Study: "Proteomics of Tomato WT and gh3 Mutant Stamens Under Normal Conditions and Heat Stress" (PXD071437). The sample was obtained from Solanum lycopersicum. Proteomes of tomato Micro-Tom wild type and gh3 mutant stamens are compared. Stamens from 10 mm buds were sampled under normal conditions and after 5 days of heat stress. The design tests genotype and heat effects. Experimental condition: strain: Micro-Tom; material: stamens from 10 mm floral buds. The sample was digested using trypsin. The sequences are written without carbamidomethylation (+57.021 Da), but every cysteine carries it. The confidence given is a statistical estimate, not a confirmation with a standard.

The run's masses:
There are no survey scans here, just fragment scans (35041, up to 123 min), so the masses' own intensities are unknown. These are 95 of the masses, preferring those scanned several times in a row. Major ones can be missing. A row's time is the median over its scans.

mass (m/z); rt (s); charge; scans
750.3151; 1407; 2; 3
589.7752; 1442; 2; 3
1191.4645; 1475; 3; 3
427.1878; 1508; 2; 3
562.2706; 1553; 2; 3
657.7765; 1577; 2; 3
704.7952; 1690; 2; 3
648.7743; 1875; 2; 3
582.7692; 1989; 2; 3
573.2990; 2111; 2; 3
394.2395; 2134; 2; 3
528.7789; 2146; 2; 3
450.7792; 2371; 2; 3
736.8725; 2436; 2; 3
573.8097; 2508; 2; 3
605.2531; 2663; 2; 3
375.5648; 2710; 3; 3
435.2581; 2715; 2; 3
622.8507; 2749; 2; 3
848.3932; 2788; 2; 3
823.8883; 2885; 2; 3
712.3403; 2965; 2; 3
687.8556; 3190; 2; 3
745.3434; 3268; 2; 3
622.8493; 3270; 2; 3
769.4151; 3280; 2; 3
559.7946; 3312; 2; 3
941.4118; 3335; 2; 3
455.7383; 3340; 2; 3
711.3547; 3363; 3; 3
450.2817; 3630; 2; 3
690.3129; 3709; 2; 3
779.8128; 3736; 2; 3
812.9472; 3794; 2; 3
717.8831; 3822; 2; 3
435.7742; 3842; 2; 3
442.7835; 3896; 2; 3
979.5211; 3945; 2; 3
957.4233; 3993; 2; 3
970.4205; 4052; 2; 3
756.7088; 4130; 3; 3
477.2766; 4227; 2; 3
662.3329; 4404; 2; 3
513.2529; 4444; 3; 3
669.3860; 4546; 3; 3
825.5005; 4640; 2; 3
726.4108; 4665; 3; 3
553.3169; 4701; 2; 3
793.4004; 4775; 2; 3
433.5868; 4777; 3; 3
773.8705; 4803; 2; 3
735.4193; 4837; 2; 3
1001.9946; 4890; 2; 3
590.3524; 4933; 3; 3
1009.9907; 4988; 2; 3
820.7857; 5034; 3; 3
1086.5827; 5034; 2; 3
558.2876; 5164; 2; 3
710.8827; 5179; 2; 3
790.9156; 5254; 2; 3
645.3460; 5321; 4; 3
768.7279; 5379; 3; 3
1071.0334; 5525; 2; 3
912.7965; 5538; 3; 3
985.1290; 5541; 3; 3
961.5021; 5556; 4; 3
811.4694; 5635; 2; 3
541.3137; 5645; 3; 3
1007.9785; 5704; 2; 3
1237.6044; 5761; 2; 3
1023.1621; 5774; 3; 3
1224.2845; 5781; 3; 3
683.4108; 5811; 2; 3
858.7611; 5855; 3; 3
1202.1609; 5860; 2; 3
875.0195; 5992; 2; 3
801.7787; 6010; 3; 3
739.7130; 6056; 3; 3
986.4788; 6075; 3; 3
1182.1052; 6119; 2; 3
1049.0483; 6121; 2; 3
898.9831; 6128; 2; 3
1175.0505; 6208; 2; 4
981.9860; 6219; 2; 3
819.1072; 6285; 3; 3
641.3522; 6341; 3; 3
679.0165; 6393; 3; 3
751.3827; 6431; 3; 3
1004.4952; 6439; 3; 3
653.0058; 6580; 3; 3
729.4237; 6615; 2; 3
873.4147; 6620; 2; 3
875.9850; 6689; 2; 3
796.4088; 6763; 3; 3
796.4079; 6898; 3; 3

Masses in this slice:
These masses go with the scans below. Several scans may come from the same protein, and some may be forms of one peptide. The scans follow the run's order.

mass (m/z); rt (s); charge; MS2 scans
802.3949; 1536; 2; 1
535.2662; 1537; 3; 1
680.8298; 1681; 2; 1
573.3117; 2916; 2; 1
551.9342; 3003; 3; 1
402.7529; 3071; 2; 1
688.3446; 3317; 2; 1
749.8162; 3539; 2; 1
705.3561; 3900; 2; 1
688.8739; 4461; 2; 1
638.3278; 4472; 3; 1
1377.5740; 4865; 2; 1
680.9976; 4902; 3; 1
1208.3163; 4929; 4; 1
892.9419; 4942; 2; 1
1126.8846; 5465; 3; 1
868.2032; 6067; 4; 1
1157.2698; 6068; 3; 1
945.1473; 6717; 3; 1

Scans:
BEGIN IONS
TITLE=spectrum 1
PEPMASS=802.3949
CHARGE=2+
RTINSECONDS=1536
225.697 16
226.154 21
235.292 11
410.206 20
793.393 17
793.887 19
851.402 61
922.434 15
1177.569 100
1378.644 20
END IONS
Peak identities: 226.154 is b2; 410.206 is b4-17; 793.393 is parent-18^2; 793.887 is parent-17^2; 851.402 is y8; 922.434 is y9; 1177.569 is y12; 1378.644 is y14
Suggested sequence: KPSNPASAPAYGSNSR (prob. 90%)

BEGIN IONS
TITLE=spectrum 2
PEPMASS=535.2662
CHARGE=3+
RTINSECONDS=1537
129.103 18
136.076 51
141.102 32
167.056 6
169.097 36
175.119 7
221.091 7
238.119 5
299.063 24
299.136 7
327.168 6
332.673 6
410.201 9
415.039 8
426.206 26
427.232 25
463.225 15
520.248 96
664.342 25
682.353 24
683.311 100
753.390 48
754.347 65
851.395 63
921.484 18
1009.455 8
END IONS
Peak identities: 136.076 is Imm-Y; 141.102 is internal PA-28; 169.097 is internal PA; 175.119 is y1; 221.091 is internal YG; 299.136 is internal PSN; 327.168 is internal PASA; 332.673 is b7-18^2; 410.201 is b4-17; 426.206 is y8^2; 427.232 is b4; 463.225 is y4; 520.248 is y5; 664.342 is b7-18; 682.353 is b7; 683.311 is y6; 753.390 is b8; 754.347 is y7; 851.395 is y8; 921.484 is b10; 1009.455 is y10
Suggested sequence: KPSNPASAPAYGSNSR (prob. 99%)

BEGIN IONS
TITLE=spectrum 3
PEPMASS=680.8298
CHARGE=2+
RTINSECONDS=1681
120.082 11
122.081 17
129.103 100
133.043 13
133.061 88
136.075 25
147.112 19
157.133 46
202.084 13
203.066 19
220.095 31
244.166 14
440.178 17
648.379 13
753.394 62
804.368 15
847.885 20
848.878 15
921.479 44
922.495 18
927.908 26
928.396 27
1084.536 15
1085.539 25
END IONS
Compared with scan 2, the neutral mass is about 243.13 Da lighter. The peaks in common include scan 2's b8 and b10. Moved by the same mass: that scan's y4 to 220.095 (y2 here), y6 to 440.178 (y4 here).
Peak identities: 133.061 is y1; 136.075 is Imm-Y; 202.084 is y2-18; 203.066 is y2-17; 220.095 is y2; 440.178 is y4; 753.394 is b8; 921.479 is b10; 1084.536 is b11
Suggested sequence: KPSNPASAPAYGSN (prob. 90%)

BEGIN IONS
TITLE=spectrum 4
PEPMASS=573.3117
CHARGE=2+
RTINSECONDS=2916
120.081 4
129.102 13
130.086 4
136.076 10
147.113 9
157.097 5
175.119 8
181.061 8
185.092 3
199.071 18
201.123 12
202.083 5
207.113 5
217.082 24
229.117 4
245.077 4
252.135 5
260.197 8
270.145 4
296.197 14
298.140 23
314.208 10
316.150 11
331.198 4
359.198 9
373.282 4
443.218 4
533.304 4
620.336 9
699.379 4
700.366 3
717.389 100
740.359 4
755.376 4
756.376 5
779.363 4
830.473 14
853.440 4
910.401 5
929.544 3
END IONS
Peak identities: 157.097 is internal PS-28; 175.119 is y1; 185.092 is internal PS; 199.071 is b2-18; 201.123 is internal VT; 217.082 is b2; 298.140 is b3-18; 316.150 is b3; 359.198 is y7^2; 533.304 is y5; 620.336 is y6; 699.379 is y7-18; 700.366 is y7-17; 717.389 is y7; 830.473 is y8; 929.544 is y9
Suggested sequence: ESVLPSSVTAR (prob. 99%)

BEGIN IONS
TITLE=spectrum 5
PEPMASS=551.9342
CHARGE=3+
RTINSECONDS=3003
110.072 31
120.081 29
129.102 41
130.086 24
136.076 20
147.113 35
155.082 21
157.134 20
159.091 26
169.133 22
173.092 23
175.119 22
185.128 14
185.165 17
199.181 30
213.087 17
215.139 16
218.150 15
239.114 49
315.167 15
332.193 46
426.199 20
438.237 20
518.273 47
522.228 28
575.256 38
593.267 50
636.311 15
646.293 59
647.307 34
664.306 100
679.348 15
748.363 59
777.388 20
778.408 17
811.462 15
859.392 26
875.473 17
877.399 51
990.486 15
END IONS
Peak identities: 110.072 is Imm-H; 129.102 is y1-18; 130.086 is y1-17; 147.113 is y1; 157.134 is internal AL-28; 159.091 is Imm-W; 185.128 is internal AL; 218.150 is y2; 239.114 is b2; 315.167 is y3-17; 332.193 is y3; 426.199 is internal PEGAA; 518.273 is y4; 522.228 is b5; 575.256 is b6-18; 593.267 is b6; 636.311 is a7; 646.293 is b7-18; 647.307 is y5; 664.306 is b7; 748.363 is y6; 777.388 is b8; 859.392 is y7-18; 877.399 is y7; 990.486 is y8
Suggested sequence: HTPEGAALETEWNAK (prob. 99%)

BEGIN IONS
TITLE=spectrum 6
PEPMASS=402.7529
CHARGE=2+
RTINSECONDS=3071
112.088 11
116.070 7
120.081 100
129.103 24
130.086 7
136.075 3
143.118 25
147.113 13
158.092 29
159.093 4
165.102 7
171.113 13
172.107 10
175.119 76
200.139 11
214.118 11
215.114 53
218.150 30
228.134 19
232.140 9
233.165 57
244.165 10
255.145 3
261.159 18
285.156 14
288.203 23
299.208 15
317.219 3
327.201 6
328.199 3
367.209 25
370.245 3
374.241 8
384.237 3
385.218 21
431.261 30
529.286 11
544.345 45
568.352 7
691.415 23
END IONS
Peak identities: 120.081 is Imm-F; 129.103 is y1-18; 130.086 is y1-17; 143.118 is internal IG-28; 147.113 is y1; 171.113 is internal IG; 200.139 is y2-18; 214.118 is internal GGV; 218.150 is y2; 228.134 is internal IGG; 233.165 is a2; 261.159 is b2; 285.156 is internal GGVA; 299.208 is y3-18; 317.219 is y3; 327.201 is internal IGGV; 374.241 is b3; 431.261 is b4; 544.345 is y6; 691.415 is y7
Suggested sequence: IFIGGVAK (prob. 99%)

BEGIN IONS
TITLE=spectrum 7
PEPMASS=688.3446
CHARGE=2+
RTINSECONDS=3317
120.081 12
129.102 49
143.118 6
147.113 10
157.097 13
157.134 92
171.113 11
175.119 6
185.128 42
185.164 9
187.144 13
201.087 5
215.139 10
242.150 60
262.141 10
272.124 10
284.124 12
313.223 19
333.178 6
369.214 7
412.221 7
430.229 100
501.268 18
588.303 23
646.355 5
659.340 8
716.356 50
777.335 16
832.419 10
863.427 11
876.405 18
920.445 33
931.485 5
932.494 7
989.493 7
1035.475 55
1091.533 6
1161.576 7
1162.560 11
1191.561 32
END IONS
Peak identities: 120.081 is Imm-F; 129.102 is y1-18; 143.118 is internal IG-28; 147.113 is y1; 157.097 is internal GV; 157.134 is a2; 171.113 is internal IG; 185.128 is b2; 242.150 is b3; 262.141 is y2; 272.124 is internal GVD; 284.124 is internal PAD; 333.178 is y3; 412.221 is y4-18; 430.229 is y4; 501.268 is y5; 588.303 is y6; 659.340 is y7; 716.356 is y8; 863.427 is y9; 920.445 is y10; 1035.475 is y11; 1191.561 is y13
Suggested sequence: AIGVDGFGASAPADK (prob. 99%)

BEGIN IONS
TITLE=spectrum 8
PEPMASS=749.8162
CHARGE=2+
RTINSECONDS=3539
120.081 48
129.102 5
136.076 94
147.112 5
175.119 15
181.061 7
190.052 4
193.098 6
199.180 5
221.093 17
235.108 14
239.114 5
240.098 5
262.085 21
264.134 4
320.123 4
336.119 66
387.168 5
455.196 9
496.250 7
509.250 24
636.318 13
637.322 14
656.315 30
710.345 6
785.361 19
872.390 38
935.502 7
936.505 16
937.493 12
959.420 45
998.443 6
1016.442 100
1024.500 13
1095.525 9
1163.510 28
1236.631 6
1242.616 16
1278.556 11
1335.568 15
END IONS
Peak identities: 120.081 is Imm-F; 136.076 is Imm-Y; 175.119 is y1; 193.098 is a2; 221.093 is b2; 320.123 is internal GDF; 336.119 is b3; 509.250 is y5; 656.315 is y6; 785.361 is y7; 872.390 is y8; 959.420 is y9; 998.443 is y10-18; 1016.442 is y10; 1163.510 is y11; 1278.556 is y12; 1335.568 is y13
Suggested sequence: YGDFGSSEFGGGYR (prob. 99%)

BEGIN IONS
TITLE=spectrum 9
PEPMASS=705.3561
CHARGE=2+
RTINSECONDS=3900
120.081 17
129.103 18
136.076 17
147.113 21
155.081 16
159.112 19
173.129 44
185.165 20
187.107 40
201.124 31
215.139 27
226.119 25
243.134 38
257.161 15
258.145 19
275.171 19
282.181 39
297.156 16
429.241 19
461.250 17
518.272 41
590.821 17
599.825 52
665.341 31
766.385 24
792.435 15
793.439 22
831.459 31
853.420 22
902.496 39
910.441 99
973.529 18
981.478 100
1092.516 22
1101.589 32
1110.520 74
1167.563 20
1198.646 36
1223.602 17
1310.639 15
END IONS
Peak identities: 120.081 is Imm-F; 129.103 is y1-18; 147.113 is y1; 159.112 is a2; 173.129 is internal SI-28; 187.107 is b2; 201.124 is internal SI; 215.139 is internal IE-28; 243.134 is internal IE; 257.161 is y2-18; 258.145 is y2-17; 275.171 is y2; 282.181 is b3-18; 461.250 is y3; 518.272 is y4; 665.341 is y5; 766.385 is y6; 853.420 is y7; 910.441 is y8; 981.478 is y9; 1092.516 is y10-18; 1110.520 is y10; 1223.602 is y11; 1310.639 is y12
Suggested sequence: VSIEAGSTFGWQK (prob. 99%)
Likely also present: IVPGAAATEIELAR, charge 2, m/z 705.90; its peaks: 831.459 is y7; 902.496 is y8; 973.529 is y9; 1101.589 is y11; 1198.646 is y12

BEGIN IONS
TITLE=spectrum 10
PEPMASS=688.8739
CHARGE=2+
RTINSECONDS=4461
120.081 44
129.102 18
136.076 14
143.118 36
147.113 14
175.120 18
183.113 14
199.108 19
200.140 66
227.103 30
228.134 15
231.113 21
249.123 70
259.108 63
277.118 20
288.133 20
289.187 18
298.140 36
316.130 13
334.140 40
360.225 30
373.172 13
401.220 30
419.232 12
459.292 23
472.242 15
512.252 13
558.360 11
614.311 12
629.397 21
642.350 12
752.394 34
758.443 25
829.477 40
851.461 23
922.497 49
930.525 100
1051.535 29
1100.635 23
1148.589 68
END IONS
Peak identities: 120.081 is Imm-F; 129.102 is y1-18; 147.113 is y1; 200.140 is y2-18; 249.123 is a2; 259.108 is b2-18; 277.118 is b2; 289.187 is y3; 316.130 is b3-18; 334.140 is b3; 360.225 is y4; 373.172 is internal TAEA; 419.232 is internal FGIT; 459.292 is y5; 558.360 is y6; 629.397 is y7; 758.443 is y8; 829.477 is y9; 930.525 is y10; 1100.635 is y12
Suggested sequence: EFGITAEAVVAAAK (prob. 99%)

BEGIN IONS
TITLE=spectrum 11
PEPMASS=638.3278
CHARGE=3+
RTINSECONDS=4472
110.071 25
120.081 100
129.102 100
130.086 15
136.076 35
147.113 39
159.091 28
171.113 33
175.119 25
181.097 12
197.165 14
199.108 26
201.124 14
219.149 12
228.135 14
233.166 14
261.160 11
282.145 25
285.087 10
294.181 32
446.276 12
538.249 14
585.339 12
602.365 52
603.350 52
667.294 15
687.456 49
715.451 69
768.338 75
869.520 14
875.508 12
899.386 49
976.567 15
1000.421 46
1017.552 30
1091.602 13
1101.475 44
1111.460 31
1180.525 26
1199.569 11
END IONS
Peak identities: 120.081 is Imm-F; 129.102 is y1-18; 130.086 is y1-17; 147.113 is y1; 171.113 is internal GI; 181.097 is internal PT-18; 199.108 is internal PT; 228.135 is internal GGI; 233.166 is internal IF-28; 261.160 is internal IF; 294.181 is y2; 538.249 is y4; 585.339 is b6-17; 602.365 is b6; 667.294 is y5; 687.456 is a7; 715.451 is b7; 768.338 is y6; 899.386 is y7; 1000.421 is y8; 1101.475 is y9; 1180.525 is y10-18
Suggested sequence: KIFVGGIPTTMTEDEFK (prob. 99%)

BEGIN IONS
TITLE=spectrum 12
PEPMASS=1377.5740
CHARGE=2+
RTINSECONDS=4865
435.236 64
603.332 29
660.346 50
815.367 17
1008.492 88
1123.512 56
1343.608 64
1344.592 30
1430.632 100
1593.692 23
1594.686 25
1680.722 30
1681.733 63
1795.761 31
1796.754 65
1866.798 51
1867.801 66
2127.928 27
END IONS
Peak identities: 435.236 is y3; 603.332 is y5; 660.346 is y6; 1008.492 is y10; 1123.512 is y11; 1343.608 is y13; 1430.632 is y14; 1593.692 is y15; 1594.686 is y15 iso1; 1680.722 is y16; 1795.761 is y17; 1796.754 is y17 iso1; 1866.798 is y18; 1867.801 is y18 iso1; 2127.928 is y21
Suggested sequence: GFGDSYGGFADSYSGYDSGGFGPAPYR (prob. 90%)

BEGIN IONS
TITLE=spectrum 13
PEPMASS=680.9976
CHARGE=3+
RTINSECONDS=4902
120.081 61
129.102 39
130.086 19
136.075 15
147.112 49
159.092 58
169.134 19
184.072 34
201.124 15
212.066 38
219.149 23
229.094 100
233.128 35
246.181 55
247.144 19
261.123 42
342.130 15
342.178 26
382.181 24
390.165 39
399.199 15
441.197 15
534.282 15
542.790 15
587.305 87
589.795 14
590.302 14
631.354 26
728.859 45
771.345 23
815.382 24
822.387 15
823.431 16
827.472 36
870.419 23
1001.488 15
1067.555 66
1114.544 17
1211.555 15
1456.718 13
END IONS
Peak identities: 120.081 is Imm-F; 129.102 is y1-18; 130.086 is y1-17; 136.075 is Imm-Y; 147.112 is y1; 159.092 is Imm-W; 212.066 is b2-17; 229.094 is b2; 233.128 is internal PY-28; 246.181 is y2; 261.123 is internal PY; 342.130 is internal PED; 342.178 is b3; 390.165 is internal PYE; 399.199 is b4; 441.197 is internal VPED; 534.282 is y9^2; 587.305 is y5; 589.795 is y10-18^2; 590.302 is y10-18^2 iso1; 728.859 is y12^2; 771.345 is internal PYEPFH; 823.431 is y7; 1067.555 is y9; 1456.718 is y12
Suggested sequence: NNLGWPYEPFHVPEDVK (prob. 99%)

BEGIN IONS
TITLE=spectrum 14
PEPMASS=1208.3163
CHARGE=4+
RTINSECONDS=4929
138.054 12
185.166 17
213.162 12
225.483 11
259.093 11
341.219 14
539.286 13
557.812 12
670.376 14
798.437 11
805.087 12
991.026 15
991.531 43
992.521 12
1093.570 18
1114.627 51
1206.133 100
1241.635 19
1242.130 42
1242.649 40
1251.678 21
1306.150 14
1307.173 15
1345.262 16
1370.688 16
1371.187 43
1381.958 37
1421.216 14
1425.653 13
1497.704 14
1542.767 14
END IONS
Peak identities: no ion series assigned
Suggested sequence: no reliable match

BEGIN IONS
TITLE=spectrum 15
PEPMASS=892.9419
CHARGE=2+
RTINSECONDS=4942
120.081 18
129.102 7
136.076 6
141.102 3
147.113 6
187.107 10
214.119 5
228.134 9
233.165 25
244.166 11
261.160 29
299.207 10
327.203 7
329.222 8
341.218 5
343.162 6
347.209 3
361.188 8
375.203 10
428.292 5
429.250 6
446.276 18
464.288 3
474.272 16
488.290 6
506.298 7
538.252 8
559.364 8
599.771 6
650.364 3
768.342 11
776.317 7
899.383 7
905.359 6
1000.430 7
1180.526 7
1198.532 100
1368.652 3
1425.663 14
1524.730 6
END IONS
Relative to scan 11, this peptide measures about 128.09 Da lighter. Shared peaks include that scan's y1, y4, y6, y7 and y8. Shifted by that mass: that scan's b6 to 474.272 (b5 here).
Peak identities: 120.081 is Imm-F; 129.102 is y1-18; 147.113 is y1; 214.119 is internal VGG; 228.134 is internal GGI; 233.165 is a2; 261.160 is b2; 327.203 is internal VGGI; 361.188 is internal FVGG; 446.276 is a5; 474.272 is b5; 538.252 is y4; 599.771 is y10^2; 768.342 is y6; 899.383 is y7; 1000.430 is y8; 1180.526 is y10-18; 1198.532 is y10; 1425.663 is y13; 1524.730 is y14
Suggested sequence: IFVGGIPTTMTEDEFK (prob. 99%)

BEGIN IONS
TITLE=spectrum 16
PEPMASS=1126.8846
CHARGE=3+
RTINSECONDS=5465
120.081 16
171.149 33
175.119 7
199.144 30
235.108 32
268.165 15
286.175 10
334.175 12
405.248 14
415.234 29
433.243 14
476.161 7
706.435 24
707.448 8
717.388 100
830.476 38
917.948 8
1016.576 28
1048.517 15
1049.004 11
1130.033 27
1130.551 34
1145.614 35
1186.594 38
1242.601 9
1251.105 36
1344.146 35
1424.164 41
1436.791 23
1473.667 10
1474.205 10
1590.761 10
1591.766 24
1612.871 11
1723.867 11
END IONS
Against scan 4, this peptide measures about 2233.02 Da heavier. Recurring here: that scan's y1, y7 and y8.
Peak identities: 120.081 is Imm-F; 171.149 is a2; 175.119 is y1; 199.144 is b2; 235.108 is internal SF; 268.165 is b3-18; 286.175 is b3; 334.175 is internal VSF; 405.248 is a4; 415.234 is b4-18; 433.243 is b4; 476.161 is internal CWE; 717.388 is y7; 830.476 is y8; 917.948 is y17-17^2; 1016.576 is y10; 1048.517 is y19^2; 1130.033 is y20^2; 1145.614 is y11; 1186.594 is y21^2; 1242.601 is y22-17^2; 1251.105 is y22^2; 1344.146 is y23^2; 1424.164 is y24^2; 1436.791 is y13; 1473.667 is y25^2; 1590.761 is y27^2; 1723.867 is y16
Suggested sequence: VVSFVCWELYDEQSAEYKESVLPSSVTAR (prob. 90%)

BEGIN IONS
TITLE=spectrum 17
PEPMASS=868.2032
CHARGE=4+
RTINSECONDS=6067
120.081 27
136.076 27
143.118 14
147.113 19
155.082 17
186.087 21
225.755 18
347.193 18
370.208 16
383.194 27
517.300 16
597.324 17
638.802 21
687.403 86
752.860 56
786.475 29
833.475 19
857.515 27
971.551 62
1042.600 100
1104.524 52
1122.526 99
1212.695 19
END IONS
Peak identities: 120.081 is Imm-F; 147.113 is y1; 155.082 is internal PG; 186.087 is internal GQ; 347.193 is y3; 370.208 is internal QGIA; 383.194 is internal PGVE; 517.300 is y5; 638.802 is b12^2; 687.403 is y7; 752.860 is b14^2; 786.475 is y8; 857.515 is y9; 971.551 is y10; 1042.600 is y11; 1104.524 is b10-18; 1122.526 is b10; 1212.695 is y13
Suggested sequence: IPGHPENFETPGVEVTTGPLGQGIANAVGLAVAEK (prob. 90%)

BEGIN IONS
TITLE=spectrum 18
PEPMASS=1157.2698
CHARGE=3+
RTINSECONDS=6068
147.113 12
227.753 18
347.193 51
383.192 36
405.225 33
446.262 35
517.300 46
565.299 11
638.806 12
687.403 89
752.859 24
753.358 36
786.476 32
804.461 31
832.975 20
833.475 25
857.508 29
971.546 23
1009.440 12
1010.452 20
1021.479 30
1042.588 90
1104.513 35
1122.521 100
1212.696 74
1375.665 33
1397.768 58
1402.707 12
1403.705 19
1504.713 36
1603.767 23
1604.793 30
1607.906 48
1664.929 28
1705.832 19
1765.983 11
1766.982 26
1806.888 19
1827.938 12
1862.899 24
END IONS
Same neutral mass as scan 17, in a different charge state and at about the same time. The peaks in common include that scan's y3, y5, y7, y8, y9, y10, y11 and y13.
Peak identities: 147.113 is y1; 347.193 is y3; 383.192 is internal PGVE; 405.225 is b4; 446.262 is y4; 517.300 is y5; 638.806 is b12^2; 687.403 is y7; 752.859 is b14^2; 753.358 is b14^2 iso1; 786.476 is y8; 804.461 is y17^2; 832.975 is y18^2; 833.475 is y18^2 iso1; 857.508 is y9; 971.546 is y10; 1021.479 is b9; 1042.588 is y11; 1104.513 is b10-18; 1122.521 is b10; 1212.696 is y13; 1375.665 is b13; 1397.768 is y15; 1504.713 is b14; 1603.767 is b15; 1607.906 is y17; 1664.929 is y18; 1765.983 is y19; 1862.899 is b18
Suggested sequence: IPGHPENFETPGVEVTTGPLGQGIANAVGLAVAEK (prob. 99%)

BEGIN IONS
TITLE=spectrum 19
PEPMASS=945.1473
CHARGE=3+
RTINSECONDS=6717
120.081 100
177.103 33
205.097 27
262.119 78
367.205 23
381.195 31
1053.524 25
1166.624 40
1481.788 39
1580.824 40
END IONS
Peak identities: 120.081 is Imm-F; 177.103 is a2; 205.097 is b2; 262.119 is b3; 1053.524 is b10; 1166.624 is y10; 1481.788 is y13; 1580.824 is y14
Suggested sequence: GFGFITFADPTVVDTVIAENHIINDK (prob. 60%)

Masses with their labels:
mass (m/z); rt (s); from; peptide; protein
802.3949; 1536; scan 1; KPSNPASAPAYGSNSR; RRM domain-containing protein (A0A3Q7HCW0)
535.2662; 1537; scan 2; KPSNPASAPAYGSNSR; RRM domain-containing protein (A0A3Q7HCW0)
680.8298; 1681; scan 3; KPSNPASAPAYGSN; RRM domain-containing protein (A0A3Q7HCW0)
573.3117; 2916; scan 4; ESVLPSSVTAR; transketolase (A0A3Q7IDX8)
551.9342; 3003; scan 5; HTPEGAALETEWNAK; transketolase (A0A3Q7IDX8)
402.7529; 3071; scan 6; IFIGGVAK; RRM domain-containing protein (A0A3Q7HCW0)
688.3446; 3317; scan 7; AIGVDGFGASAPADK; transketolase (A0A3Q7IDX8)
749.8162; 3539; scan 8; YGDFGSSEFGGGYR; RRM domain-containing protein (A0A3Q7HCW0)
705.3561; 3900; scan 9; VSIEAGSTFGWQK; transketolase (A0A3Q7IDX8)
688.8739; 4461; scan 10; EFGITAEAVVAAAK; transketolase (A0A3Q7IDX8)
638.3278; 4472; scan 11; KIFVGGIPTTMTEDEFK; RRM domain-containing protein (A0A3Q7HCW0)
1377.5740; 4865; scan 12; GFGDSYGGFADSYSGYDSGGFGPAPYR; RRM domain-containing protein (A0A3Q7HCW0)
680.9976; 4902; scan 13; NNLGWPYEPFHVPEDVK; transketolase (A0A3Q7IDX8)
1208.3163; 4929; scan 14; no label; -
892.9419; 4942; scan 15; IFVGGIPTTMTEDEFK; RRM domain-containing protein (A0A3Q7HCW0)
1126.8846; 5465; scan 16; VVSFVCWELYDEQSAEYKESVLPSSVTAR; transketolase (A0A3Q7IDX8)
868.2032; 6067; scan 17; IPGHPENFETPGVEVTTGPLGQGIANAVGLAVAEK; transketolase (A0A3Q7IDX8)
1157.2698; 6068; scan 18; IPGHPENFETPGVEVTTGPLGQGIANAVGLAVAEK; transketolase (A0A3Q7IDX8)
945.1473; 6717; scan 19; GFGFITFADPTVVDTVIAENHIINDK (uncertain); RRM domain-containing protein (A0A3Q7HCW0), if the peptide is right

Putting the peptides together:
- Scans 1, 2, 3, 6, 8, 11, 12 and 15: 7 peptides of RRM domain-containing protein (LOC101265253, A0A3Q7HCW0). These scans cover residues 17-24, 104-120, 183-198, 201-227 and 242-255 of its 343 residues. Scan 19 may belong here too.
- Scans 4, 5, 7, 9, 10, 13, 16, 17 and 18: 8 peptides of transketolase (A0A3Q7IDX8). These scans cover residues 68-102, 247-263, 269-283, 551-592, 600-614 and 618-631 of its 634 residues.